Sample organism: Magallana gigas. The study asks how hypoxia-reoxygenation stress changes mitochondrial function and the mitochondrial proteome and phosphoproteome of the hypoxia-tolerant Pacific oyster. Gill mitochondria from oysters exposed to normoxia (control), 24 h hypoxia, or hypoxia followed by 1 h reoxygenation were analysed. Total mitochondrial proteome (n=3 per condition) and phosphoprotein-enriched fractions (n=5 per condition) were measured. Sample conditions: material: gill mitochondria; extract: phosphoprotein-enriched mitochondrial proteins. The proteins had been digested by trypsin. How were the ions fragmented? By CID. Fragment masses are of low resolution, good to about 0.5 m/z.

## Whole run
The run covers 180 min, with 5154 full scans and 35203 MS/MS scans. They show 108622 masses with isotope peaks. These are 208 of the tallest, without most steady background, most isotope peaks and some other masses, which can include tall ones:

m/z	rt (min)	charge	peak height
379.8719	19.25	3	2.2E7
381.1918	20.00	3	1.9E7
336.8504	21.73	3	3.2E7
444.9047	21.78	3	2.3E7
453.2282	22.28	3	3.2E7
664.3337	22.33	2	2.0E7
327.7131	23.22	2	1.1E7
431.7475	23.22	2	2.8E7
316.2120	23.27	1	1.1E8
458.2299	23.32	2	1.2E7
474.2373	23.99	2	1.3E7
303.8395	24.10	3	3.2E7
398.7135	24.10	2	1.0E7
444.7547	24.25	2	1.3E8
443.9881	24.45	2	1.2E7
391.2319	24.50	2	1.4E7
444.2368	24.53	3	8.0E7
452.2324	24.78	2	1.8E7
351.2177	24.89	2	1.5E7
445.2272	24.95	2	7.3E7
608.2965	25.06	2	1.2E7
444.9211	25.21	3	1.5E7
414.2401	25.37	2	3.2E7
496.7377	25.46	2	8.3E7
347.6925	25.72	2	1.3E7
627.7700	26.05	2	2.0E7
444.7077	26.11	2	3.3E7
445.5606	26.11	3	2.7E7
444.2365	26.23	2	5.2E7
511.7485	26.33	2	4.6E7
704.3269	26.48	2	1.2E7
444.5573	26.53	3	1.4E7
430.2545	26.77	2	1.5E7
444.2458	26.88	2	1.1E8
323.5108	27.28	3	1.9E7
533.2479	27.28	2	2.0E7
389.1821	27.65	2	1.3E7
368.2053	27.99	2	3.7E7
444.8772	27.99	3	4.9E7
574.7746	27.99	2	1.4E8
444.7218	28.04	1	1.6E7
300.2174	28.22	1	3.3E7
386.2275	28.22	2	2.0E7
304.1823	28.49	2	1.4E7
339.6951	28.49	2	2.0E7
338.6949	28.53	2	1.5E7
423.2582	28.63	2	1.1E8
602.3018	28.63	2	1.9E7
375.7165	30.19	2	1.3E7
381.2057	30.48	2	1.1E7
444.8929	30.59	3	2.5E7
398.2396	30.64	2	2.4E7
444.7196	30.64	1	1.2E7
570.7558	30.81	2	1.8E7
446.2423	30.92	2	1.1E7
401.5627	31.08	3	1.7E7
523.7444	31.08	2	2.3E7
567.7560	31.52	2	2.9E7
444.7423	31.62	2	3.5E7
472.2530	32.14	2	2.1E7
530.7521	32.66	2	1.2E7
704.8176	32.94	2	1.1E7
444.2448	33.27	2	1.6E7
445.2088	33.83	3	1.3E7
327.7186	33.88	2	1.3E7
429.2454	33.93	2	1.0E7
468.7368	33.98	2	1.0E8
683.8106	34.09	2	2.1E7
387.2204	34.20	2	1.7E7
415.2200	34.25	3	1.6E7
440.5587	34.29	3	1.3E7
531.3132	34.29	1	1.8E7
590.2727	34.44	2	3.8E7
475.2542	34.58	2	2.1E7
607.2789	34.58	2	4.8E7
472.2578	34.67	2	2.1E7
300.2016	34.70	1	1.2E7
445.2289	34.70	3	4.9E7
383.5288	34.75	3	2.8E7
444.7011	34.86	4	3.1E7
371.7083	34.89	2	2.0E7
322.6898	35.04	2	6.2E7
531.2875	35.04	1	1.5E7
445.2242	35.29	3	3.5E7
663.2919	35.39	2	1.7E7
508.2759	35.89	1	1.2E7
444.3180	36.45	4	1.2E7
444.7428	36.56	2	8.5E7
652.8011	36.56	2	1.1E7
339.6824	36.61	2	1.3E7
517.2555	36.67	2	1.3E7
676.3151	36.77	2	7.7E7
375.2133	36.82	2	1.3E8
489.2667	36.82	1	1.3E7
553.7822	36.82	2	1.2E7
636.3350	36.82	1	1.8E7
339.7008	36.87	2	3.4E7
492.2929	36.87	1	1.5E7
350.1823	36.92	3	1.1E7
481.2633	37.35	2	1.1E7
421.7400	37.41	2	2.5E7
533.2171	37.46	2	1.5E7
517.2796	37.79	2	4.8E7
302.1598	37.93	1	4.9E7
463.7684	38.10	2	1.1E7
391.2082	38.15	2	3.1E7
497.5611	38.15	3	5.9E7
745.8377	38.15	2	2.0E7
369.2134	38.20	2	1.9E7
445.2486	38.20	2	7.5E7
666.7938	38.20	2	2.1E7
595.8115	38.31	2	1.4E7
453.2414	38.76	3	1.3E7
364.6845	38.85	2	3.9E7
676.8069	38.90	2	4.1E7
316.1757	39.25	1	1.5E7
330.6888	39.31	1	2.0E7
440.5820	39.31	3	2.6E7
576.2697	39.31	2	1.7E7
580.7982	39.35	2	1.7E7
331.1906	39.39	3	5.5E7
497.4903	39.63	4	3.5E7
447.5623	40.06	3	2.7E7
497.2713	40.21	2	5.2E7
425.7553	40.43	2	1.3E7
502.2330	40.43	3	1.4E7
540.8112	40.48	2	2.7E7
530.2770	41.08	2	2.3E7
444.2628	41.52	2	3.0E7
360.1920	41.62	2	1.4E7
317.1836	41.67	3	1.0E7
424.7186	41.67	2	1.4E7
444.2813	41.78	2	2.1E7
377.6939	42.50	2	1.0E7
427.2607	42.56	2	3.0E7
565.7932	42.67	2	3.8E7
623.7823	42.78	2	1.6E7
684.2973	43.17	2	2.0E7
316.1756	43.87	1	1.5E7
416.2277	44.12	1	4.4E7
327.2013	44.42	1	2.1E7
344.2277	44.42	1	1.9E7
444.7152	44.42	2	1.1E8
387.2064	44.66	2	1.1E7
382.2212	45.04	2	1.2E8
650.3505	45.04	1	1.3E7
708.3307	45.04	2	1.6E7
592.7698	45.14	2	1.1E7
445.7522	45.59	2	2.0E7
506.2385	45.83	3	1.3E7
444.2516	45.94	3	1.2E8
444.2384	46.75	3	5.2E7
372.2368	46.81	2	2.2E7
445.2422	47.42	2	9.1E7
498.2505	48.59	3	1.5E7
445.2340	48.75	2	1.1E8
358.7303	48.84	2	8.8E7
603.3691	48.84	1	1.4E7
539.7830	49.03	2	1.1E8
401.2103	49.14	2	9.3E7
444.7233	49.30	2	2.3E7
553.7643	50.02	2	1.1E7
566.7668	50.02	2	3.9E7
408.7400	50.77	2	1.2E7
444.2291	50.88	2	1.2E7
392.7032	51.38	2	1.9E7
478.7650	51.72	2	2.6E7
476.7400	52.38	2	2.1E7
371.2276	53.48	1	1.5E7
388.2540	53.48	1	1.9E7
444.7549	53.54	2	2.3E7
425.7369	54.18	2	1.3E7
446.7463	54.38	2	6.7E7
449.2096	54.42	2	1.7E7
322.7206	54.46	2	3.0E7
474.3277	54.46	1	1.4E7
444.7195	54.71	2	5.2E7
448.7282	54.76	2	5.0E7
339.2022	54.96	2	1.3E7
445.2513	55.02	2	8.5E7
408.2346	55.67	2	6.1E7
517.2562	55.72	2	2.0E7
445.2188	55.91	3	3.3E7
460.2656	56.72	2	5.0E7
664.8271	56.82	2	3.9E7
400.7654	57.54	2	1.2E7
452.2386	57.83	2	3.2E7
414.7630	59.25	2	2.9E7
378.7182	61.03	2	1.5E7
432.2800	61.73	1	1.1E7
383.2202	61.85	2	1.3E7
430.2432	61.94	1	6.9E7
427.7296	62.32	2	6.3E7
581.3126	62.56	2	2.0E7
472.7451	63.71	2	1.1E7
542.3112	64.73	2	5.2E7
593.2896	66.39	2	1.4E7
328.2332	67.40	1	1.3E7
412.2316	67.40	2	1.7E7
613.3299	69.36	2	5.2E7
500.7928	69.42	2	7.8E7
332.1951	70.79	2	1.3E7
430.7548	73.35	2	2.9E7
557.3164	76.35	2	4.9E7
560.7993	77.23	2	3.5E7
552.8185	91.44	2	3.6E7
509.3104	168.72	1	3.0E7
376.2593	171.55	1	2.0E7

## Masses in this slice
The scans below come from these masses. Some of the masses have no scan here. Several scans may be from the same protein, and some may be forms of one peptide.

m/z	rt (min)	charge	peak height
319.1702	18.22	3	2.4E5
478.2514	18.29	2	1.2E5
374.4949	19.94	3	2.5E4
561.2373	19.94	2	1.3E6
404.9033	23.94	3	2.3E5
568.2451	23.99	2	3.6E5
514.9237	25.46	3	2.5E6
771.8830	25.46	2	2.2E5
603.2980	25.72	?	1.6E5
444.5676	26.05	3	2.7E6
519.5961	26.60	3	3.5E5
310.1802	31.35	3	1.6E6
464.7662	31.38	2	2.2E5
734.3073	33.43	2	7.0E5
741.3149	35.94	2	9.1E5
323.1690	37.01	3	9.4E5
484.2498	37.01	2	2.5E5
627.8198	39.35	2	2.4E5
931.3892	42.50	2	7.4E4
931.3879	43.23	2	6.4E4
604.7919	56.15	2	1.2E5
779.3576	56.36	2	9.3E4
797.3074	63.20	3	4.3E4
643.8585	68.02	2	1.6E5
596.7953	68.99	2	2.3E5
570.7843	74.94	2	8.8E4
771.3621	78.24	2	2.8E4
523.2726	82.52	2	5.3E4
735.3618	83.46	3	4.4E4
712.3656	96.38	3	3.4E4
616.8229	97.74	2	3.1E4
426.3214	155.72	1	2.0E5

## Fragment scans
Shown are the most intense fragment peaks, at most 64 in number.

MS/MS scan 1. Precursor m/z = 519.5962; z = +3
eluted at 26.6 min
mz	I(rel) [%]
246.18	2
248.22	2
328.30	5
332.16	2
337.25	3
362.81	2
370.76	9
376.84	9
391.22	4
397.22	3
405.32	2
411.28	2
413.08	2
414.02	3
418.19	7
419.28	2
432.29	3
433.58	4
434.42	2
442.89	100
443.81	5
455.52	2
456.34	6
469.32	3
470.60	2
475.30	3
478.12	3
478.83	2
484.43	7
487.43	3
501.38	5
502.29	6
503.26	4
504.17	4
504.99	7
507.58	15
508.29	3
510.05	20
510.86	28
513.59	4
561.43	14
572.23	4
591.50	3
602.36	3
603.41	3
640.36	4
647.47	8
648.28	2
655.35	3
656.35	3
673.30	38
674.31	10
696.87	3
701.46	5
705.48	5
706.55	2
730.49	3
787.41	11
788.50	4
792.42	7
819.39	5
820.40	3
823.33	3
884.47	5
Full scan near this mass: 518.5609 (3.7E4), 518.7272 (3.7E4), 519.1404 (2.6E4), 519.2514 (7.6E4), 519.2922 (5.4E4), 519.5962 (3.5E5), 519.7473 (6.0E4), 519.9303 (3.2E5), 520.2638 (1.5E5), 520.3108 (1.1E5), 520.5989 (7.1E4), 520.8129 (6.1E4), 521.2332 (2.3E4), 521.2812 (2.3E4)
Rank 1: C(+71.04)KDPGTPGGAVQEVK
Confidence: 0.70
Not ruled out: -
Peak annotations: y(2) = 246.18; b(7)-H2O++ = 376.84; b(3) = 418.19; b(3) iso1 = 419.28; y(9)++ or b(9)++ = 442.89; y(12)-H2O++ = 561.43; b(5) = 572.23; y(5) = 602.36; b(13)-H2O++ = 647.47; b(6) or y(6) = 673.30; y(7) = 730.49; y(8) = 787.41; y(8) iso1 = 788.50

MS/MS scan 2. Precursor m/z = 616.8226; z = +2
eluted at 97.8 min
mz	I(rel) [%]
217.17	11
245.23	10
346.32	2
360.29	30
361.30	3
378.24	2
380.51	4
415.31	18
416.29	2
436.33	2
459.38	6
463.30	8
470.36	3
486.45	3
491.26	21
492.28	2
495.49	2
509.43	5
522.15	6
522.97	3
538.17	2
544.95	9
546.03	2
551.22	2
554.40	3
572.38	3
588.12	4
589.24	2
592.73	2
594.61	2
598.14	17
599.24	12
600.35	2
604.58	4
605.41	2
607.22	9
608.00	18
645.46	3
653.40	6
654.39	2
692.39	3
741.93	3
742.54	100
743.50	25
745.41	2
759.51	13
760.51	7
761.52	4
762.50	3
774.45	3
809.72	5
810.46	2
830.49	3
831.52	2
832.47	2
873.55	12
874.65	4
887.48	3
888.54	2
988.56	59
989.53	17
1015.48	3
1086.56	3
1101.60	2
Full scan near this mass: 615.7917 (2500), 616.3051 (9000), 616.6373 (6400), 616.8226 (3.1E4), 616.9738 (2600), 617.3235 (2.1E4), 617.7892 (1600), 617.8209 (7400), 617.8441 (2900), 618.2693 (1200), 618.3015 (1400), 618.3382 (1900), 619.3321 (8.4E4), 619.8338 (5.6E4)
Rank 1: MIDMPSVLQAK
Confidence: 0.99
Not ruled out: -
Peak annotations: a(2) = 217.17; b(2) = 245.23; y(3) = 346.32; b(3) = 360.29; b(3) iso1 = 361.30; y(4) = 459.38; a(4) = 463.30; b(4) = 491.26; b(4) iso1 = 492.28; prec-H2O++ = 608.00; y(6) = 645.46; y(7) = 742.54; y(7) iso1 = 743.50; b(7) = 774.45; y(8) = 873.55; y(8) iso1 = 874.65; b(8) = 887.48; b(8) iso1 = 888.54; y(9) = 988.56; y(9) iso1 = 989.53; b(9) = 1015.48; b(10) = 1086.56; y(10) = 1101.60

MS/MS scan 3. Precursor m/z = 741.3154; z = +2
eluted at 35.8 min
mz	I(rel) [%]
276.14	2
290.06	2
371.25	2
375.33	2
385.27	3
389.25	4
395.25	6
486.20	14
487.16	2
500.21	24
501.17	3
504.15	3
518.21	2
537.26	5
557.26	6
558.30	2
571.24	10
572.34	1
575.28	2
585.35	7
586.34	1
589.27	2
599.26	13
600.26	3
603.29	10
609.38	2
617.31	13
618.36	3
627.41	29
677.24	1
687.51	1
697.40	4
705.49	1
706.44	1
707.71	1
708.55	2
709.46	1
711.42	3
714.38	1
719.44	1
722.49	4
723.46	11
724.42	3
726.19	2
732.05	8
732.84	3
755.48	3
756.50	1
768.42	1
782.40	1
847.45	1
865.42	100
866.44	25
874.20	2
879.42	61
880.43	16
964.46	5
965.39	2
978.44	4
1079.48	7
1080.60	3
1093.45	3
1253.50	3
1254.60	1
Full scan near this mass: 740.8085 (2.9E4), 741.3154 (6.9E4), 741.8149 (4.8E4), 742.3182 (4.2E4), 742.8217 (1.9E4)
Rank 1: no reliable match

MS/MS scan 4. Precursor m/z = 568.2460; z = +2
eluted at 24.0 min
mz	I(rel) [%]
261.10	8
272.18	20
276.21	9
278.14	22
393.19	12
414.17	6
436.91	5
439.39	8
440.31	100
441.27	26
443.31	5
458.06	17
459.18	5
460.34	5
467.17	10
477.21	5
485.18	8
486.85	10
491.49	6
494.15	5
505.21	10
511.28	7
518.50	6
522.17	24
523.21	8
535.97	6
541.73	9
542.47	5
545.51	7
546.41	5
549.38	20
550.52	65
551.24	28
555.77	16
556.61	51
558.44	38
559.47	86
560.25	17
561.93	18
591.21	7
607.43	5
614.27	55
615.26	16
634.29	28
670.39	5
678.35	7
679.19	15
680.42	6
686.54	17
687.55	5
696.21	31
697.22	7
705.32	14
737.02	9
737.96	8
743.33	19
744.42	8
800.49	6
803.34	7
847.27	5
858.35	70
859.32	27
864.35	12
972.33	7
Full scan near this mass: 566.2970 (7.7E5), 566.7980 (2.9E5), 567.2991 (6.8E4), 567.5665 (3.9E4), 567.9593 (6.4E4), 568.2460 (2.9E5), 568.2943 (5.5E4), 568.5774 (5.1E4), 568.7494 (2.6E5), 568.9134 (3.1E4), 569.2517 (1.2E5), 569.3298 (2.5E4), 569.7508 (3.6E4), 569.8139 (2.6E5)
Rank 1: YNDEC(+71.04)PAPR
Confidence: 0.75
Not ruled out: -
Peak annotations: b(2)-NH3 = 261.10; y(2) = 272.18; b(2) = 278.14; b(3) = 393.19; y(4) = 440.31; y(4) iso1 = 441.27; y(8)++ = 486.85; a(4) = 494.15; b(4)-NH3 = 505.21; b(4) = 522.17; b(4) iso1 = 523.21; prec-H2O++ = 559.47; y(5) = 614.27; y(5) iso1 = 615.26; b(5)-H2O = 678.35; b(5)-NH3 = 679.19; b(5) = 696.21; b(5) iso1 = 697.22; y(6) = 743.33; y(6) iso1 = 744.42; b(7)-NH3 = 847.27; y(7) = 858.35; y(7) iso1 = 859.32; b(7) = 864.35; y(8) = 972.33

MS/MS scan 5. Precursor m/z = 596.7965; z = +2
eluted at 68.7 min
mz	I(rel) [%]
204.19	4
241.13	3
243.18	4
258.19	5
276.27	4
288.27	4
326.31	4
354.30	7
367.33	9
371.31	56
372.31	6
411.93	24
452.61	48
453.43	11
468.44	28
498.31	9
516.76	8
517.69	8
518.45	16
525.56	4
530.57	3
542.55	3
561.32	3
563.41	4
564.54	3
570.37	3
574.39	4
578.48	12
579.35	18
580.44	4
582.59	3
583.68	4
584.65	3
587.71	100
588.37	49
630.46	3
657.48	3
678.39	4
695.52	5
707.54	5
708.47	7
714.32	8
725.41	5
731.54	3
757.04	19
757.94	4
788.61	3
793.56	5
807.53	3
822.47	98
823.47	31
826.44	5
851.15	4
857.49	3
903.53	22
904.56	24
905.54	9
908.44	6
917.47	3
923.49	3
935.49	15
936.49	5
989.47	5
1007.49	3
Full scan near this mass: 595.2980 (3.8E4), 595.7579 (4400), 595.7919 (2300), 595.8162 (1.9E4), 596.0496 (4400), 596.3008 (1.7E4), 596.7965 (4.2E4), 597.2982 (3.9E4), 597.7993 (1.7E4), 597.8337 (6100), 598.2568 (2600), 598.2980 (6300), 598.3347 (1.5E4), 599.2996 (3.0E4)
Rank 1: C(+57.02)PLPQVMYGK
Confidence: 0.99
Not ruled out: -
Peak annotations: y(2) = 204.19; b(2) = 258.19; y(3) = 367.33; b(3) = 371.31; b(3) iso1 = 372.31; y(7)++ = 411.93; b(4) or y(8)++ = 468.44; y(4) = 498.31; b(5)-H2O = 578.48; b(5)-NH3 = 579.35; prec-H2O++ = 587.71; b(6)-NH3 = 678.39; b(6) = 695.52; y(6)-NH3 = 708.47; y(6) = 725.41; y(7) = 822.47; y(7) iso1 = 823.47; b(7) = 826.44; y(8) = 935.49; y(8) iso1 = 936.49; b(8) = 989.47

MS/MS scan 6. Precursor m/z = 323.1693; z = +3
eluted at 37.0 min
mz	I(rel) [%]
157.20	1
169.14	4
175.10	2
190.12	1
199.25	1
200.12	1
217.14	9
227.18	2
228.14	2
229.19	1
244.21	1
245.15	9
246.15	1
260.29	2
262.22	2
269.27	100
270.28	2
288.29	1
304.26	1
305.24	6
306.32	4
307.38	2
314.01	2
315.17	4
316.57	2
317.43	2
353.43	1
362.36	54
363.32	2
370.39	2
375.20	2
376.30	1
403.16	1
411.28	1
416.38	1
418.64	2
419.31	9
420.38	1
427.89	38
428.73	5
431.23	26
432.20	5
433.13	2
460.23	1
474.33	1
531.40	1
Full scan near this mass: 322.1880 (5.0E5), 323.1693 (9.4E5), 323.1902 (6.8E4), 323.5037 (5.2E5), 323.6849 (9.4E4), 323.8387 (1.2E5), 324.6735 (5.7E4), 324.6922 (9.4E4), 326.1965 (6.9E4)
Rank 1: LMADFKDK
Confidence: 0.98
Not ruled out: -
Peak annotations: a(2) = 217.14; b(2) = 245.15; y(2) = 262.22; y(4)++ = 269.27; y(6)++ = 362.36; y(7)++ = 427.89; b(4) = 431.23; b(4) iso1 = 432.20

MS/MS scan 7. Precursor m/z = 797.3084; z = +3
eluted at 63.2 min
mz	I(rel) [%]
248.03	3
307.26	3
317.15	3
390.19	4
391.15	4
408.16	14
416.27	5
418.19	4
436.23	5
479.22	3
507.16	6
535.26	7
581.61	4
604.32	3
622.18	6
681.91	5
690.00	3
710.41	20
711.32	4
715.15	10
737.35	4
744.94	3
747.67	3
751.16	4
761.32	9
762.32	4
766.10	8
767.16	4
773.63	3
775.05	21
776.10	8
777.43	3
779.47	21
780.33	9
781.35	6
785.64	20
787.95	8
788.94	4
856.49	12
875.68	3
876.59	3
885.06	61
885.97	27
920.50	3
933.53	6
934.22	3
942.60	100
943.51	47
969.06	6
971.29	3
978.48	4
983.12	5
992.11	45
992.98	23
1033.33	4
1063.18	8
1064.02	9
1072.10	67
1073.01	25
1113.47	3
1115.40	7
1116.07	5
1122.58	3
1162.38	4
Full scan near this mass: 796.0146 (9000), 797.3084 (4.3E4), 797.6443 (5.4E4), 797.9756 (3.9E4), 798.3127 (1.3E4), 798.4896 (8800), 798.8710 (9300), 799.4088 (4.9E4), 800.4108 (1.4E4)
Rank 1: C(+57.02)SC(+57.02)VDGYEGSLC(+57.02)QHSVDEC(+57.02)K
Confidence: 0.99
Not ruled out: -
Peak annotations: b(2) = 248.03; y(2) = 307.26; b(3)-H2O = 390.19; b(3) = 408.16; y(3)-H2O = 418.19; y(3) = 436.23; b(4) = 507.16; b(5) = 622.18; y(11)++ = 681.91; y(12)++ = 710.41; y(18)+++ = 715.15; y(6) = 737.35; y(13)-H2O++ = 766.10; y(13)++ = 775.05; y(14)++ = 856.49; y(15)++ = 885.06; b(16)++ = 920.50; y(16)++ = 942.60; b(8) = 971.29; y(17)++ = 992.11; y(18)++ = 1072.10; b(19)++ = 1122.58; y(9) = 1162.38

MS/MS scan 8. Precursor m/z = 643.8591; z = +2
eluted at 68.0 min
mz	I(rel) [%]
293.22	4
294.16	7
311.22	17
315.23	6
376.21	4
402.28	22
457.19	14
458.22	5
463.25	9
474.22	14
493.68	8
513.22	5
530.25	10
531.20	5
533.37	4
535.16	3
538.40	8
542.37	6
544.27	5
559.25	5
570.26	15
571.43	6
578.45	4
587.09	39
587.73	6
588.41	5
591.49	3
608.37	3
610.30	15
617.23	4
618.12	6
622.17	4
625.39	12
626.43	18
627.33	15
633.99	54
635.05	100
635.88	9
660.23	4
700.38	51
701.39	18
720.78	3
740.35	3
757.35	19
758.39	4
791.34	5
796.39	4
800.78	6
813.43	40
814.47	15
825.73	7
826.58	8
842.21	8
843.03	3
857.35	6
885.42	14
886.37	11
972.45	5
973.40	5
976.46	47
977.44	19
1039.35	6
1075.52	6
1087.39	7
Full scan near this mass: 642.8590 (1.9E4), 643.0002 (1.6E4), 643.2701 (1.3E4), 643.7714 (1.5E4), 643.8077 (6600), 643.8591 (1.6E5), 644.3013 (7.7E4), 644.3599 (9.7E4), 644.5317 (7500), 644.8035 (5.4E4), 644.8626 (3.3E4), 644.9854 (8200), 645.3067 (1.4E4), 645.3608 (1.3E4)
Rank 1: NPVYIGLQSPAK
Confidence: 0.99
Not ruled out: -
Peak annotations: b(3)-H2O = 293.22; b(3)-NH3 = 294.16; b(3) = 311.22; y(3) = 315.23; y(4) = 402.28; b(4)-NH3 = 457.19; b(4)-NH3 iso1 = 458.22; b(4) = 474.22; y(5)-NH3 = 513.22; y(5) = 530.25; y(5) iso1 = 531.20; y(10)++ = 538.40; a(5) = 559.25; b(5)-NH3 = 570.26; b(5)-NH3 iso1 = 571.43; y(11)++ or b(5) = 587.09; y(6)-H2O = 625.39; prec-H2O++ = 635.05; y(7) = 700.38; y(7) iso1 = 701.39; b(7)-NH3 = 740.35; b(7) = 757.35; b(7) iso1 = 758.39; y(8)-NH3 = 796.39; y(8) = 813.43; y(8) iso1 = 814.47; b(8) = 885.42; b(9) = 972.45; y(9) = 976.46; y(9) iso1 = 977.44; y(10) = 1075.52

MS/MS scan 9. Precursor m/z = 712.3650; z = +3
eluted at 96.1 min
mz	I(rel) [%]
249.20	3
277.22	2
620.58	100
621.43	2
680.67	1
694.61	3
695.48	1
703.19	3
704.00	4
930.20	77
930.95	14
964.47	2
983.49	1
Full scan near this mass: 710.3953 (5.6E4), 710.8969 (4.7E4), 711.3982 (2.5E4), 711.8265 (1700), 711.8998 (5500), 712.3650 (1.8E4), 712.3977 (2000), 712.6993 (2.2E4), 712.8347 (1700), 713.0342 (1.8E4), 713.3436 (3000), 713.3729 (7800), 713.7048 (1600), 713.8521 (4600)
Rank 1: YIPC(+57.02)SELGVYNPLKPQEK
Confidence: 0.60
Not ruled out: -
Peak annotations: a(2) = 249.20; b(2) = 277.22; y(16)+++ = 620.58; y(16)++ = 930.20; b(16)++ = 930.95

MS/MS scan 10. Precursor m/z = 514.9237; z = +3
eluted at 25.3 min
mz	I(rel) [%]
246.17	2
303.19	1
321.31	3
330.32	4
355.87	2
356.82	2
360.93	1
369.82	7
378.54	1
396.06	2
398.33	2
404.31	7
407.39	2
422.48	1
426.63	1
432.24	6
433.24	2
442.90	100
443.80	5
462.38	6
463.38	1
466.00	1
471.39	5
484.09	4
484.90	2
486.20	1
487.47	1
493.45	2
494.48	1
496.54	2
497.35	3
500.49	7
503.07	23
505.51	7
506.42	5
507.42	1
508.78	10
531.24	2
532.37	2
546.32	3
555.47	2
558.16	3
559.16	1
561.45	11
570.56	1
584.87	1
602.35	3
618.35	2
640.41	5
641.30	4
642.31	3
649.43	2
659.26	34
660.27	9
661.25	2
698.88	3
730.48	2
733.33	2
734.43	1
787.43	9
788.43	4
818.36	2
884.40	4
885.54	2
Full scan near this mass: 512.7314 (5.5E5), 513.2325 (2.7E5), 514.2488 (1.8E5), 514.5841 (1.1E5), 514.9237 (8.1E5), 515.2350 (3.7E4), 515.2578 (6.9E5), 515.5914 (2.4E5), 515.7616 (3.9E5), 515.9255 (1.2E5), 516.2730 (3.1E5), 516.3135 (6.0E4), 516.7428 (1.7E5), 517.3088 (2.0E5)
Rank 1: C(+57.02)KDPGTPGGAVQEVK
Confidence: 0.99
Not ruled out: -
Peak annotations: b(6)++ = 330.32; b(3) = 404.31; y(9)++ = 442.90; b(10)++ = 471.39; y(4) = 503.07; prec-H2O+++ = 508.78; b(5) = 558.16; b(5) iso1 = 559.16; y(12)-H2O++ = 561.45; y(5) = 602.35; b(6) = 659.26; b(6) iso1 = 660.27; b(14)++ = 698.88; y(7) = 730.48; y(8) = 787.43; y(8) iso1 = 788.43; y(9) = 884.40; y(9) iso1 = 885.54

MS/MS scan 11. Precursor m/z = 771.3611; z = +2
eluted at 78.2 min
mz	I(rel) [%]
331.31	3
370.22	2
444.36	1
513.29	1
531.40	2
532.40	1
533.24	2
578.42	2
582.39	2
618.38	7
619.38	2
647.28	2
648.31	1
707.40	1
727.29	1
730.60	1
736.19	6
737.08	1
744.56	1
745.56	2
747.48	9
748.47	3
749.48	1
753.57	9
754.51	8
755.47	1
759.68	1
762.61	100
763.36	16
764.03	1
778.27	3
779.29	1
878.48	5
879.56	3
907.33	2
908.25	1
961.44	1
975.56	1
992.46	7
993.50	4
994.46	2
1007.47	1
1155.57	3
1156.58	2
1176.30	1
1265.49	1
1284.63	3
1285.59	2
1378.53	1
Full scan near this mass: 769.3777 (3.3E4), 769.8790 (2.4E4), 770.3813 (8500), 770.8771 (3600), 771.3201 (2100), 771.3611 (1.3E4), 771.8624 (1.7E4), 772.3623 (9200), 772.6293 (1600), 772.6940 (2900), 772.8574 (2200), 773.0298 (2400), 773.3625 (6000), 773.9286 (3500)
Rank 1: QEEYNMESSIALK
Confidence: 0.99
Not ruled out: -
Peak annotations: y(3) = 331.31; y(4) = 444.36; y(5) = 531.40; y(6) = 618.38; y(6) iso1 = 619.38; b(5)-NH3 = 647.28; y(7) = 747.48; y(7) iso1 = 748.47; prec-H2O++ = 762.61; b(6)-NH3 = 778.27; b(6)-NH3 iso1 = 779.29; y(8) = 878.48; y(8) iso1 = 879.56; b(7)-NH3 = 907.33; b(7)-NH3 iso1 = 908.25; y(9) = 992.46; y(10) = 1155.57; y(10) iso1 = 1156.58; y(11) = 1284.63; y(11) iso1 = 1285.59

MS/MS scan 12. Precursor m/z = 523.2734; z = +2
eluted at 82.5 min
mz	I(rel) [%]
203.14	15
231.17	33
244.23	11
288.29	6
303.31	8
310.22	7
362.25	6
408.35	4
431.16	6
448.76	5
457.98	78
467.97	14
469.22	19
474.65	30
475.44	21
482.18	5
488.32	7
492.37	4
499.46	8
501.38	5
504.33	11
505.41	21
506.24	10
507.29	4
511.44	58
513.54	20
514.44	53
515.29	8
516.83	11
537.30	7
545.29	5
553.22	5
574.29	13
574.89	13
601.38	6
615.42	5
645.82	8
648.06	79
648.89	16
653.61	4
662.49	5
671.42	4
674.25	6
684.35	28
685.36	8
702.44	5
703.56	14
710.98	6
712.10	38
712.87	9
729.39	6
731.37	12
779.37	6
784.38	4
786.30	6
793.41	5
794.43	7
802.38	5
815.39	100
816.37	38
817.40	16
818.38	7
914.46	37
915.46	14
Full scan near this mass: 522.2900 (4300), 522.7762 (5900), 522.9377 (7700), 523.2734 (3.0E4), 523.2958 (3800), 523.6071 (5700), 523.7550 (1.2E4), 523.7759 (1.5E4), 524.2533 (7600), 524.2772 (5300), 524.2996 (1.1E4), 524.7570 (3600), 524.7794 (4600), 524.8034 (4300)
Rank 1: MPDTLMLPK
Confidence: 0.98
Not ruled out: -
Peak annotations: y(2) = 244.23; y(8)++ = 457.98; y(4) = 488.32; prec-H2O++ = 514.44; y(5) = 601.38; y(6)-H2O = 684.35; y(6)-H2O iso1 = 685.36; y(6) = 702.44; b(7)-H2O = 784.38; b(7) = 802.38; y(8) = 914.46; y(8) iso1 = 915.46

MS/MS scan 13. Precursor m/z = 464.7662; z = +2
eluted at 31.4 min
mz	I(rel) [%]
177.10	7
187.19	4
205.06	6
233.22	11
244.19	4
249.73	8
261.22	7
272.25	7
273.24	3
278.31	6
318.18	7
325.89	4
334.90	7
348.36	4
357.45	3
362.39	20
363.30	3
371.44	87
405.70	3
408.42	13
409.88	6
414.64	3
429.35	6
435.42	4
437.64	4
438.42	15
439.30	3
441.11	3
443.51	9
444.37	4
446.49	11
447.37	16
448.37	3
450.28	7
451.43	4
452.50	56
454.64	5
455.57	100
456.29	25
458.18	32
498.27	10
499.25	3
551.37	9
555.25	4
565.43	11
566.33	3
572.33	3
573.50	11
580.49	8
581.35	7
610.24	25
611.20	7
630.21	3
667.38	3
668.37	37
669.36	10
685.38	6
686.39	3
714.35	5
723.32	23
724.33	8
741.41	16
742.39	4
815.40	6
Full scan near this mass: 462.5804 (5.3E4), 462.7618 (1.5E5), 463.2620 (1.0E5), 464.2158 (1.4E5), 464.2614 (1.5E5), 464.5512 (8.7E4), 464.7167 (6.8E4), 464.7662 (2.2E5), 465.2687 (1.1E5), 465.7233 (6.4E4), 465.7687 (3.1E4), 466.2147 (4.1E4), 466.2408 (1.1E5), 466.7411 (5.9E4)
Rank 1: IFSHSLPK
Confidence: 0.98
Not ruled out: -
Peak annotations: a(2) = 233.22; y(2) = 244.19; b(2) = 261.22; y(3) = 357.45; y(7)++ = 408.42; prec-H2O++ = 455.57; b(5) = 572.33; b(6)-H2O = 667.38; y(6) = 668.37; y(6) iso1 = 669.36; b(6) = 685.38; b(6) iso1 = 686.39; y(7) = 815.40

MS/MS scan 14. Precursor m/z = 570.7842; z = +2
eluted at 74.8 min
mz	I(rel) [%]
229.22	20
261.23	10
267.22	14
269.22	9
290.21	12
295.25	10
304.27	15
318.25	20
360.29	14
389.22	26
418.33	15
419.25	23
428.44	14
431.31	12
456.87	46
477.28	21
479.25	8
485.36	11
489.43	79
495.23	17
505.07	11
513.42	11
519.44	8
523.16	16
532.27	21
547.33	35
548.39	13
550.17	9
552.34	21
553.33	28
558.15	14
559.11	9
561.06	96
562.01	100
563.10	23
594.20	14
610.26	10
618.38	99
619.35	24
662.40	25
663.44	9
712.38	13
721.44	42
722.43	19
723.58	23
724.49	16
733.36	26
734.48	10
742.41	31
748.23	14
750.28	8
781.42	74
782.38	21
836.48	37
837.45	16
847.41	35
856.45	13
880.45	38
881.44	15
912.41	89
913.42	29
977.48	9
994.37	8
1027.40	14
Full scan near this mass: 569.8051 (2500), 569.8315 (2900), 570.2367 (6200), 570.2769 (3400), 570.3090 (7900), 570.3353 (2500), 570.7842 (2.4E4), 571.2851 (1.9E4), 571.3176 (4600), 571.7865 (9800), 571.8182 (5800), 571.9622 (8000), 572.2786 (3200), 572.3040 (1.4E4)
Rank 1: LDMYAESLAK
Confidence: 0.99
Not ruled out: -
Peak annotations: b(2) = 229.22; b(3) = 360.29; y(4) = 418.33; y(8)++ = 456.87; a(4) = 495.23; b(4) = 523.16; y(5) = 547.33; y(5) iso1 = 548.39; prec-H2O++ = 562.01; b(5) = 594.20; y(6) = 618.38; y(6) iso1 = 619.35; y(7) = 781.42; y(7) iso1 = 782.38; y(8) = 912.41; y(8) iso1 = 913.42; y(9) = 1027.40

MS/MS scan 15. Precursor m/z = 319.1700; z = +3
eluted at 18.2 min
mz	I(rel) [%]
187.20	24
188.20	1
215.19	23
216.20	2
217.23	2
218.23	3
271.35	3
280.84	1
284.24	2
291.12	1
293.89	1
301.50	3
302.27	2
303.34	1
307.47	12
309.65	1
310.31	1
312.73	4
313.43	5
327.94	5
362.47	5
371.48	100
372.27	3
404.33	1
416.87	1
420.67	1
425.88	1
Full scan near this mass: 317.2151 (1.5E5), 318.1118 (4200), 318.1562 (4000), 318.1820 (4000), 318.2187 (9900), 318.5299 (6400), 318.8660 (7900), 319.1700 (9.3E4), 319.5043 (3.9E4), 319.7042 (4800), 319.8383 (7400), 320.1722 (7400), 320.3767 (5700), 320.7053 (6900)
Rank 1: DVSIHSAAR
Confidence: 0.85
Not ruled out: -
Peak annotations: a(2) = 187.20; b(2) = 215.19; y(5)++ = 271.35; y(6)++ = 327.94; y(7)++ = 371.48

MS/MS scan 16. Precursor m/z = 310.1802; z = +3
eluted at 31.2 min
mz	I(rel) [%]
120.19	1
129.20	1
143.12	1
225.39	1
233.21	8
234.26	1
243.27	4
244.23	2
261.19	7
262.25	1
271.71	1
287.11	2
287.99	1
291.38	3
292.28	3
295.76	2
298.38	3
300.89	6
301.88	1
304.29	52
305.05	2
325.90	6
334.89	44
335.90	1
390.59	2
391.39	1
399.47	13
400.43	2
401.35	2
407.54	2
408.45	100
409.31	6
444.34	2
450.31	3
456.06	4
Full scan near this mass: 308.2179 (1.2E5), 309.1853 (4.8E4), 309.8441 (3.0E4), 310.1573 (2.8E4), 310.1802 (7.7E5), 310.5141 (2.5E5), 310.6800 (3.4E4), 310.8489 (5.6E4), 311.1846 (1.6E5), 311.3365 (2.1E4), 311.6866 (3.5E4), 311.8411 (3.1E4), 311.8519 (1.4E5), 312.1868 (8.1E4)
Rank 1: IFSHSLPK
Confidence: 0.99
Not ruled out: -
Peak annotations: a(2) = 233.21; b(2) = 261.19; y(5)++ = 291.38; prec-H2O+++ = 304.29; y(6)++ = 334.89; y(7)-H2O++ = 399.47; y(7)++ = 408.45; y(4) = 444.34

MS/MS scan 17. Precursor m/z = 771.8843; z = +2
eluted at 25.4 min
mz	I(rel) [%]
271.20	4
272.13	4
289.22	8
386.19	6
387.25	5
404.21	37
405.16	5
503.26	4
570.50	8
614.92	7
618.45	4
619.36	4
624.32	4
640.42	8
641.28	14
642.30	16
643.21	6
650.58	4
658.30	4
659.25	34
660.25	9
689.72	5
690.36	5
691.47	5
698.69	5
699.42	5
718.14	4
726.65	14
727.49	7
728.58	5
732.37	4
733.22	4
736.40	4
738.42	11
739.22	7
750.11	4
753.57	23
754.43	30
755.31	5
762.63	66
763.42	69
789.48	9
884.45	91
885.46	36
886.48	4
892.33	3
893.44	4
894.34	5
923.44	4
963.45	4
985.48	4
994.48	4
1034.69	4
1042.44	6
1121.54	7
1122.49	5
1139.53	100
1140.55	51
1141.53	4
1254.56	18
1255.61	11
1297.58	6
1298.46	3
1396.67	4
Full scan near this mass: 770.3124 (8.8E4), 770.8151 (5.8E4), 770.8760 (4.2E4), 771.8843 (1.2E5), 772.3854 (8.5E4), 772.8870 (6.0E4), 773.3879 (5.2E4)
Same neutral mass as scan 10, at another charge and at about the same time. The peaks in common include scan 10's b(3), b(6), y(4) and y(9).
Rank 1: C(+57.02)KDPGTPGGAVQEVK
Confidence: 0.99
Not ruled out: -
Peak annotations: b(2)-H2O = 271.20; b(2)-NH3 = 272.13; b(2) = 289.22; b(3)-H2O = 386.19; b(3) = 404.21; b(3) iso1 = 405.16; y(4) = 503.26; y(12)++ = 570.50; b(6)-H2O = 641.28; b(6)-NH3 = 642.30; b(6)-NH3 iso1 = 643.21; b(6) = 659.25; b(6) iso1 = 660.25; b(7)-H2O = 738.42; prec-H2O++ = 762.63; y(9) = 884.45; y(9) iso1 = 885.46; b(10)-H2O = 923.44; y(10) = 985.48; y(11) = 1042.44; y(12)-H2O = 1121.54; y(12) = 1139.53; y(12) iso1 = 1140.55; y(13) = 1254.56; y(13) iso1 = 1255.61; b(13) = 1297.58; b(13) iso1 = 1298.46; b(14) = 1396.67

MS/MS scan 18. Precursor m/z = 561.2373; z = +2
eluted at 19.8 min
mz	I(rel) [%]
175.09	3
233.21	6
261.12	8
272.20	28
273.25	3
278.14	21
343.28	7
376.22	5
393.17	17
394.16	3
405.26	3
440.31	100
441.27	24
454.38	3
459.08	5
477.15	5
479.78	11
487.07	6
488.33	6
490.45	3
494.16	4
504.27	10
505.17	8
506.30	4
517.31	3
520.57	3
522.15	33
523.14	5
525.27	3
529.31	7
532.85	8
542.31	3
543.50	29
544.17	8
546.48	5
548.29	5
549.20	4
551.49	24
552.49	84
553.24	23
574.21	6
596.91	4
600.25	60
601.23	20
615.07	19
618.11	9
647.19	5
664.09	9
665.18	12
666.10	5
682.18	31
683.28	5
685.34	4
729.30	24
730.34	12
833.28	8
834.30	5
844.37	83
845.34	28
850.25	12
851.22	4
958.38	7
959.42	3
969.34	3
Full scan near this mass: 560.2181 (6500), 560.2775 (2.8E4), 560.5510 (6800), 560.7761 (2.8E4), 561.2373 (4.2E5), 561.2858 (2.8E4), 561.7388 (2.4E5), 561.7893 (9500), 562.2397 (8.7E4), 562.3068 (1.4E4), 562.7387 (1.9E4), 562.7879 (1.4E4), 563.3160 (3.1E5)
Rank 1: YNDEC(+57.02)PAPR
Confidence: 0.99
Not ruled out: -
Peak annotations: y(1) = 175.09; b(2)-NH3 = 261.12; y(2) = 272.20; b(2) = 278.14; y(3) = 343.28; b(3)-NH3 = 376.22; b(3) = 393.17; b(3) iso1 = 394.16; y(4) = 440.31; y(4) iso1 = 441.27; y(8)++ = 479.78; a(4) = 494.16; b(4) = 522.15; b(4) iso1 = 523.14; prec-H2O++ = 552.49; y(5) = 600.25; y(5) iso1 = 601.23; b(5)-NH3 = 665.18; b(5)-NH3 iso1 = 666.10; b(5) = 682.18; b(5) iso1 = 683.28; y(6) = 729.30; y(6) iso1 = 730.34; b(7)-NH3 = 833.28; b(7)-NH3 iso1 = 834.30; y(7) = 844.37; y(7) iso1 = 845.34; b(7) = 850.25; b(7) iso1 = 851.22; y(8) = 958.38; y(8) iso1 = 959.42

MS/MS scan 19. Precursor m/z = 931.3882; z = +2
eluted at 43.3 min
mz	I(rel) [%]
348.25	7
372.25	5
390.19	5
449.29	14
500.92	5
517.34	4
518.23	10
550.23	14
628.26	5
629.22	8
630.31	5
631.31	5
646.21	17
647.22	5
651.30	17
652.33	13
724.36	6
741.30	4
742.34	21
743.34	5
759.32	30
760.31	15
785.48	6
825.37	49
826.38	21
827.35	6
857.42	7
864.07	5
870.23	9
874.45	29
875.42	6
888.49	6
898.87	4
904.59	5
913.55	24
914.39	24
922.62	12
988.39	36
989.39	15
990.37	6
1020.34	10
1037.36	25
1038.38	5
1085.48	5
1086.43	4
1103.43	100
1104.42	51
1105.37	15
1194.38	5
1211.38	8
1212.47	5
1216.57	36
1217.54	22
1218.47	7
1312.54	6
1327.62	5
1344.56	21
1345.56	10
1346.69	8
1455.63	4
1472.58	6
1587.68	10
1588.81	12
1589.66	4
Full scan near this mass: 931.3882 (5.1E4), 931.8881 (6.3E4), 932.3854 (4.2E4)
Rank 1: NC(+57.02)DQQIDYC(+71.04)TTTSNK
Confidence: 0.90
Not ruled out: -
Peak annotations: y(3) = 348.25; b(3) = 390.19; y(4) = 449.29; b(4) = 518.23; y(5) = 550.23; b(5)-H2O = 628.26; b(5)-NH3 = 629.22; b(5) = 646.21; b(5) iso1 = 647.22; y(6) = 651.30; b(6)-H2O = 741.30; b(6)-NH3 = 742.34; b(6)-NH3 iso1 = 743.34; b(6) = 759.32; b(6) iso1 = 760.31; y(7) = 825.37; y(7) iso1 = 826.38; b(7)-NH3 = 857.42; y(14)++ or b(7) = 874.45; prec-H2O++ = 922.62; y(8) = 988.39; y(8) iso1 = 989.39; b(8)-NH3 = 1020.34; b(8) = 1037.36; b(8) iso1 = 1038.38; y(9)-H2O = 1085.48; y(9) = 1103.43; y(9) iso1 = 1104.42; b(9)-NH3 = 1194.38; b(9) = 1211.38; b(9) iso1 = 1212.47; y(10) = 1216.57; y(10) iso1 = 1217.54; b(10) = 1312.54; y(11)-NH3 = 1327.62; y(11) = 1344.56; y(11) iso1 = 1345.56; y(12)-NH3 = 1455.63; y(12) = 1472.58; y(13) = 1587.68; y(13) iso1 = 1588.81

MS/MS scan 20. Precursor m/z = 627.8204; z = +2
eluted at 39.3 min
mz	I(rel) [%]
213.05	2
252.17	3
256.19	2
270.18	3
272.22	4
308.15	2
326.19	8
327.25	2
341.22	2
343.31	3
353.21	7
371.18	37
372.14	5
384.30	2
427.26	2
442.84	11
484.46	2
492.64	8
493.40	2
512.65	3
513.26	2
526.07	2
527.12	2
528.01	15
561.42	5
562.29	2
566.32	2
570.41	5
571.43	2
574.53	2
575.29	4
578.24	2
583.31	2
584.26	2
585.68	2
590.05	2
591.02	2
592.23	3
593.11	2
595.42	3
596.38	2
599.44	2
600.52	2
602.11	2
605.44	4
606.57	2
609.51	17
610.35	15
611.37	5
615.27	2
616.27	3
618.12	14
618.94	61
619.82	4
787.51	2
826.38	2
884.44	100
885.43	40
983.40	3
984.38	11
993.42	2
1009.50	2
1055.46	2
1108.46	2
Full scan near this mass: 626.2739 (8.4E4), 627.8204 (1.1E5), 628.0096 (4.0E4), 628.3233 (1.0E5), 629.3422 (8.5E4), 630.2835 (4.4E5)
Against scan 10, the neutral mass is about 288.12 Da lighter. The peaks in common include scan 10's y(8), y(9) and y(9)++. Moved by the same mass: scan 10's b(5) to 270.18 (b(3) here), b(6) to 371.18 (b(4) here).
Rank 1: DPGTPGGAVQEVK
Confidence: 0.98
Not ruled out: -
Peak annotations: b(3)-H2O = 252.17; b(3) = 270.18; a(4) = 343.31; b(4)-H2O = 353.21; b(4) = 371.18; b(4) iso1 = 372.14; y(9)++ = 442.84; y(12)++ = 570.41; prec-H2O++ = 618.94; y(8) = 787.51; y(9) = 884.44; y(9) iso1 = 885.43

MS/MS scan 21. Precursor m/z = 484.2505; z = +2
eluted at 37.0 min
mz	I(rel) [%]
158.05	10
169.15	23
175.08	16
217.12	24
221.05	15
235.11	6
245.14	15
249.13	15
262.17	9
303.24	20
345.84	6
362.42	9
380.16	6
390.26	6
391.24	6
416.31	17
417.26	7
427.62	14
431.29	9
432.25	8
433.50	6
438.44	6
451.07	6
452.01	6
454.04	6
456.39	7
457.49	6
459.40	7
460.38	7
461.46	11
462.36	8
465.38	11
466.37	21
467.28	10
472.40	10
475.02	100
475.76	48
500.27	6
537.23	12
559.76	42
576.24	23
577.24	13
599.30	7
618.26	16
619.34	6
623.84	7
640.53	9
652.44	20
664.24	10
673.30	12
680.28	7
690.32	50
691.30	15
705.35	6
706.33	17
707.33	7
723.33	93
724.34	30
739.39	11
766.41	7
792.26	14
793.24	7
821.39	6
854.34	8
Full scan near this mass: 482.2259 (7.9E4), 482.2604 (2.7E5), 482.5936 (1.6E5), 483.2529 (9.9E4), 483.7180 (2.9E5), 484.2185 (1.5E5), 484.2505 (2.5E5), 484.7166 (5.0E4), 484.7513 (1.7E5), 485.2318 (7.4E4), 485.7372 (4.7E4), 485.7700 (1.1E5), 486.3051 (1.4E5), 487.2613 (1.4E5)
Same neutral mass as scan 6, at another charge and at about the same time. The peaks in common include that scan's b(2), b(4), y(2), y(6)++ and y(7)++.
Rank 1: LMADFKDK
Confidence: 0.99
Not ruled out: -
Peak annotations: a(2) = 217.12; b(2) = 245.14; y(2) = 262.17; y(6)++ = 362.42; y(3) = 390.26; y(7)++ = 427.62; b(4) = 431.29; prec-H2O++ = 475.02; y(4) = 537.23; y(5) = 652.44; y(6)-H2O = 705.35; b(6) = 706.33; b(6) iso1 = 707.33; y(6) = 723.33; y(6) iso1 = 724.34; b(7) = 821.39; y(7) = 854.34

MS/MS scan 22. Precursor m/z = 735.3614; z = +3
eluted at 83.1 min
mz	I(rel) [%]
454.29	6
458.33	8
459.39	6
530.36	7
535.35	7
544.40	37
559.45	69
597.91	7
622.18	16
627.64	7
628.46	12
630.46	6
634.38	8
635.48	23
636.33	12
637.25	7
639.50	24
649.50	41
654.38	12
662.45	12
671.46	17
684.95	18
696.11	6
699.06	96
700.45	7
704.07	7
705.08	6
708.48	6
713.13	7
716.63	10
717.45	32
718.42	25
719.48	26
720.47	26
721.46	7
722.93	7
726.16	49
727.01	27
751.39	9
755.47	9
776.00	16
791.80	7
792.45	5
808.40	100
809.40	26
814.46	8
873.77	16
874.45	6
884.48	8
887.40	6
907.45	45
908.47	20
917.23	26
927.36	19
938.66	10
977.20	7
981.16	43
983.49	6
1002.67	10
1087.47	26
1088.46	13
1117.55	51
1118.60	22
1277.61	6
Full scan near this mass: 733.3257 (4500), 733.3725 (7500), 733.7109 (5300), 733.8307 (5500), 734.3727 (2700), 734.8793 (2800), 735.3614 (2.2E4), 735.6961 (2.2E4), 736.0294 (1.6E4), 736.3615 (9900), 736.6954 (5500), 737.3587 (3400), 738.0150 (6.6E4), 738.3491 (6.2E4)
Rank 1: no confident match

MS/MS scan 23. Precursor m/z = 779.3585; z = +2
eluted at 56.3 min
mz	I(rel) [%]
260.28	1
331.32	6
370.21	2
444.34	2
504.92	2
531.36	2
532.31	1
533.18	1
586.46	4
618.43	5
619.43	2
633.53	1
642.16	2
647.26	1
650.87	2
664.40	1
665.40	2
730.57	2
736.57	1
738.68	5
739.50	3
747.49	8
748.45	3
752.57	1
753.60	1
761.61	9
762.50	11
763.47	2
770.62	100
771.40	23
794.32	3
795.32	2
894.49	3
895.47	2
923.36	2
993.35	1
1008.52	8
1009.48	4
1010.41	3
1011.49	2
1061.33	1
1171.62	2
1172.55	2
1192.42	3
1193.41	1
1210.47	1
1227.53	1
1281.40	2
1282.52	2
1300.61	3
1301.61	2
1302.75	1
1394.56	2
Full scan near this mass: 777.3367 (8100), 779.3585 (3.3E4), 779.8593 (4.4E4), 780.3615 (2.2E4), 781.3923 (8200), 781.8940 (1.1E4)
Relative to scan 11, this peptide measures about 15.99 Da heavier. Shared peaks include that scan's y(3), y(4), y(5), y(6) and y(7). Moved by the same mass: scan 11's y(8) to 894.49, y(9) to 1008.52, y(10) to 1171.62, y(11) to 1300.61.
Rank 1: QEEYNM(+15.99)ESSIALK
Confidence: 0.99
Not ruled out: -
Peak annotations: y(3) = 331.32; y(4) = 444.34; y(5) = 531.36; y(10)++ = 586.46; y(6) = 618.43; y(6) iso1 = 619.43; b(5)-NH3 = 647.26; y(11)++ = 650.87; y(7) = 747.49; y(7) iso1 = 748.45; prec-H2O++ = 770.62; b(6)-NH3 = 794.32; b(6)-NH3 iso1 = 795.32; y(8) = 894.49; y(8) iso1 = 895.47; b(7)-NH3 = 923.36; y(9) = 1008.52; y(10) = 1171.62; y(10) iso1 = 1172.55; b(10) = 1227.53; b(11)-NH3 = 1281.40; b(11)-NH3 iso1 = 1282.52; y(11) = 1300.61; y(11) iso1 = 1301.61

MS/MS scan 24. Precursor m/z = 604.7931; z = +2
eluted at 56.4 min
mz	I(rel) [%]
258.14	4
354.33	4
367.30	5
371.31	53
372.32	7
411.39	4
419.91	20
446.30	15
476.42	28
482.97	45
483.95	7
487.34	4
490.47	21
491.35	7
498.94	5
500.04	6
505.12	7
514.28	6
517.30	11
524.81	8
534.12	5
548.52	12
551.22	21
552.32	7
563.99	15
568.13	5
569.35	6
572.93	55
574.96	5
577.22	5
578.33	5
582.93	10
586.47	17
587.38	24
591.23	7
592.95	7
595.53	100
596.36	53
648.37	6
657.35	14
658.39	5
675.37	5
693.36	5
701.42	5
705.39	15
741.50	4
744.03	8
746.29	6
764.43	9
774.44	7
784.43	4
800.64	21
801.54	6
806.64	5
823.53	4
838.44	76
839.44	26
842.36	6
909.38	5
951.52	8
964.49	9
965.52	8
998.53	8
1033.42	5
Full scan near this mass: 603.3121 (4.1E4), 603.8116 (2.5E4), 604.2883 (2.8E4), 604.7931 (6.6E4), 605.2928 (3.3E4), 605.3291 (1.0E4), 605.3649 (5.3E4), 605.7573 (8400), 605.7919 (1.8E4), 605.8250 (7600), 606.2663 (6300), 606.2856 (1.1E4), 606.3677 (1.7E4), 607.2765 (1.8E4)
Relative to scan 5, this peptide measures about 15.99 Da heavier. The peaks in common include scan 5's b(2), b(3) and y(3). Shifted by that mass, divided by the ion's charge: that scan's b(7) to 842.36, y(4) to 514.28, y(6) to 741.50, y(7) to 838.44, y(7)++ to 419.91.
Rank 1: C(+57.02)PLPQVM(+15.99)YGK
Confidence: 0.99
Not ruled out: -
Peak annotations: b(2) = 258.14; y(3) = 367.30; b(3) = 371.31; b(3) iso1 = 372.32; y(7)++ = 419.91; y(8)++ = 476.42; y(4) = 514.28; b(5)-H2O = 578.33; prec-H2O++ = 595.53; y(6) = 741.50; y(7) = 838.44; y(7) iso1 = 839.44; b(7) = 842.36; y(8) = 951.52

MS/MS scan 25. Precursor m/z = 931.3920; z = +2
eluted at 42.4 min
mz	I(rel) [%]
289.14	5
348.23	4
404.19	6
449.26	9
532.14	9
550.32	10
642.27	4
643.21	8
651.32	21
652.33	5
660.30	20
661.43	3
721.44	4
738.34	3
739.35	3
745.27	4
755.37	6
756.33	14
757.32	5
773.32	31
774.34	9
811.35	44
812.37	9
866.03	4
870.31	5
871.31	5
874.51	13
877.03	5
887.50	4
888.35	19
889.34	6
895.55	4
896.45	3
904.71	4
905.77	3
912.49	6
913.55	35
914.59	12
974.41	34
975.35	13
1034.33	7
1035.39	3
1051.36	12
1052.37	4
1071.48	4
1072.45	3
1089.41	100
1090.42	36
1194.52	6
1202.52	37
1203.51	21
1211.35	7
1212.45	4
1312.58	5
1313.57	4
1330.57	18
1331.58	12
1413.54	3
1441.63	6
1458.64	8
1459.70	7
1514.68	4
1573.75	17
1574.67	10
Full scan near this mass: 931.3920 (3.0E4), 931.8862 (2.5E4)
The same precursor as scan 19. A modification may sit on another residue here, which would move the fragments between the two sites. Recurring here: scan 19's b(9), y(3), y(4), y(5) and y(6).
Rank 1: NC(+71.04)DQQIDYC(+57.02)TTTSNK
Confidence: 0.90
Not ruled out: -
Peak annotations: b(2) = 289.14; y(3) = 348.23; b(3) = 404.19; y(4) = 449.26; b(4) = 532.14; y(5) = 550.32; b(5)-H2O = 642.27; b(5)-NH3 = 643.21; y(6) = 651.32; y(6) iso1 = 652.33; b(5) = 660.30; b(5) iso1 = 661.43; a(6) = 745.27; b(6)-H2O = 755.37; b(6)-NH3 = 756.33; b(6)-NH3 iso1 = 757.32; b(6) = 773.32; b(6) iso1 = 774.34; y(7) = 811.35; y(7) iso1 = 812.37; b(7)-H2O = 870.31; b(7)-NH3 = 871.31; y(14)++ = 874.51; b(7) = 888.35; b(7) iso1 = 889.34; y(8) = 974.41; y(8) iso1 = 975.35; b(8)-NH3 = 1034.33; b(8)-NH3 iso1 = 1035.39; b(8) = 1051.36; b(8) iso1 = 1052.37; y(9)-H2O = 1071.48; y(9) = 1089.41; y(9) iso1 = 1090.42; b(9)-NH3 = 1194.52; y(10) = 1202.52; y(10) iso1 = 1203.51; b(9) = 1211.35; b(9) iso1 = 1212.45; y(11) = 1330.57; y(11) iso1 = 1331.58; b(11) = 1413.54; y(12)-NH3 = 1441.63; y(12) = 1458.64; y(12) iso1 = 1459.70; b(12) = 1514.68; y(13) = 1573.75; y(13) iso1 = 1574.67

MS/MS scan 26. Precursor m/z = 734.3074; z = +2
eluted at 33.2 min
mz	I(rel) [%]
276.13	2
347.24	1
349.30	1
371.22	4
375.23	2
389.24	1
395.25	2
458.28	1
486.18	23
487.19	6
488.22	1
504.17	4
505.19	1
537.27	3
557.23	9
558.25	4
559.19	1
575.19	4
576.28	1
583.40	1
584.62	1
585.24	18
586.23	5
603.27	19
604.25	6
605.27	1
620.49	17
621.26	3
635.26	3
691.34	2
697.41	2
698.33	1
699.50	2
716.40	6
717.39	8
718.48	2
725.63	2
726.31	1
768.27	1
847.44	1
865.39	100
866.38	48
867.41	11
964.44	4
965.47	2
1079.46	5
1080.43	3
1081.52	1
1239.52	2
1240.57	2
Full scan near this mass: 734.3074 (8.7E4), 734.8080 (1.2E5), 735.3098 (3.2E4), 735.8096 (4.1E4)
Rank 1: EVC(+57.02)DVPAC(+57.02)STSDK
Confidence: 0.99
Not ruled out: -
Peak annotations: b(3)-H2O = 371.22; b(4)-H2O = 486.18; b(4) = 504.17; b(4) iso1 = 505.19; y(5) = 537.27; a(5) = 575.19; b(5)-H2O = 585.24; b(5) = 603.27; b(5) iso1 = 604.25; y(11)++ = 620.49; y(8) = 865.39; y(8) iso1 = 866.38; y(9) = 964.44; y(9) iso1 = 965.47; y(10) = 1079.46; y(10) iso1 = 1080.43

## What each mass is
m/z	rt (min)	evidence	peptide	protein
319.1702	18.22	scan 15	DVSIHSAAR	Sushi, von Willebrand factor type A, EGF and pentraxin domain-containing protein 1 (A0A8W8JQB4)
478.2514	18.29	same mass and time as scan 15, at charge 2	DVSIHSAAR	Sushi, von Willebrand factor type A, EGF and pentraxin domain-containing protein 1 (A0A8W8JQB4)
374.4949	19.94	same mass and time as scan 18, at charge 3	YNDEC(+57.02)PAPR	Sushi, von Willebrand factor type A, EGF and pentraxin domain-containing protein 1 (A0A8W8JQB4)
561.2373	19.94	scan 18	YNDEC(+57.02)PAPR	Sushi, von Willebrand factor type A, EGF and pentraxin domain-containing protein 1 (A0A8W8JQB4)
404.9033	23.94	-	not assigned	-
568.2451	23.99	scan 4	YNDEC(+71.04)PAPR (uncertain)	Sushi, von Willebrand factor type A, EGF and pentraxin domain-containing protein 1 (A0A8W8JQB4), if the peptide is right
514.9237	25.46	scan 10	C(+57.02)KDPGTPGGAVQEVK	Sushi, von Willebrand factor type A, EGF and pentraxin domain-containing protein 1 (A0A8W8JQB4)
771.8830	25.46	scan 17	C(+57.02)KDPGTPGGAVQEVK	Sushi, von Willebrand factor type A, EGF and pentraxin domain-containing protein 1 (A0A8W8JQB4)
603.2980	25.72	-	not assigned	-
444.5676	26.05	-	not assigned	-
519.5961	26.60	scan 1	C(+71.04)KDPGTPGGAVQEVK (uncertain)	Sushi, von Willebrand factor type A, EGF and pentraxin domain-containing protein 1 (A0A8W8JQB4), if the peptide is right
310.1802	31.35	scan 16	IFSHSLPK	Sushi, von Willebrand factor type A, EGF and pentraxin domain-containing protein 1 (A0A8W8JQB4)
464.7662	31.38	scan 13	IFSHSLPK	Sushi, von Willebrand factor type A, EGF and pentraxin domain-containing protein 1 (A0A8W8JQB4)
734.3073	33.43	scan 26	EVC(+57.02)DVPAC(+57.02)STSDK	Sushi, von Willebrand factor type A, EGF and pentraxin domain-containing protein 1 (A0A8W8JQB4)
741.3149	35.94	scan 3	not assigned	-
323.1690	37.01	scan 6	LMADFKDK	Sushi, von Willebrand factor type A, EGF and pentraxin domain-containing protein 1 (A0A8W8JQB4)
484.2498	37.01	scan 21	LMADFKDK	Sushi, von Willebrand factor type A, EGF and pentraxin domain-containing protein 1 (A0A8W8JQB4)
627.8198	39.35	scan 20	DPGTPGGAVQEVK	Sushi, von Willebrand factor type A, EGF and pentraxin domain-containing protein 1 (A0A8W8JQB4)
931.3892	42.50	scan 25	NC(+71.04)DQQIDYC(+57.02)TTTSNK	Sushi, von Willebrand factor type A, EGF and pentraxin domain-containing protein 1 (A0A8W8JQB4)
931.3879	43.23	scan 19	NC(+57.02)DQQIDYC(+71.04)TTTSNK	Sushi, von Willebrand factor type A, EGF and pentraxin domain-containing protein 1 (A0A8W8JQB4)
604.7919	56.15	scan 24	C(+57.02)PLPQVM(+15.99)YGK	Sushi, von Willebrand factor type A, EGF and pentraxin domain-containing protein 1 (A0A8W8JQB4)
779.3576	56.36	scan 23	QEEYNM(+15.99)ESSIALK	Sushi, von Willebrand factor type A, EGF and pentraxin domain-containing protein 1 (A0A8W8JQB4)
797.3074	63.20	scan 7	C(+57.02)SC(+57.02)VDGYEGSLC(+57.02)QHSVDEC(+57.02)K	Sushi, von Willebrand factor type A, EGF and pentraxin domain-containing protein 1 (A0A8W8JQB4)
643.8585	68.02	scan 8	NPVYIGLQSPAK	Catenin beta (K1QWZ8)
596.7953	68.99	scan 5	C(+57.02)PLPQVMYGK	Sushi, von Willebrand factor type A, EGF and pentraxin domain-containing protein 1 (A0A8W8JQB4)
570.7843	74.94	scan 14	LDMYAESLAK	Beta-ureidopropionase (K1PD48)
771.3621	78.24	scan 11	QEEYNMESSIALK	Sushi, von Willebrand factor type A, EGF and pentraxin domain-containing protein 1 (A0A8W8JQB4)
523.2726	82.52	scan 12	MPDTLMLPK	Citramalyl-CoA lyase, mitochondrial (K1Q0S7)
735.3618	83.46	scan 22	not assigned	-
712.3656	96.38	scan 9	YIPC(+57.02)SELGVYNPLKPQEK (uncertain)	Sushi, von Willebrand factor type A, EGF and pentraxin domain-containing protein 1 (A0A8W8JQB4), if the peptide is right
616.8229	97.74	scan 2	MIDMPSVLQAK	Citramalyl-CoA lyase, mitochondrial (K1Q0S7)
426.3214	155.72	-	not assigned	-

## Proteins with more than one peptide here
- Scans 2 and 12: 2 peptides of Citramalyl-CoA lyase, mitochondrial (CGI_10013789, K1Q0S7, Magallana gigas). These scans cover residues 124-132 and 314-324 of its 338 residues.
- Scans 5, 6, 7, 10, 11, 13, 15, 16, 17, 18, 19, 20, 21, 23, 24, 25 and 26: 11 peptides of Sushi, von Willebrand factor type A, EGF and pentraxin domain-containing protein 1 (A0A8W8JQB4, Magallana gigas). These scans cover residues 594-606, 745-754, 1107-1121, 1996-2015, 2121-2135, 2483-2495, 2506-2522, 2573-2581 and 2671-2678 of its 3097 residues. Scans 1, 4 and 9 may belong here too.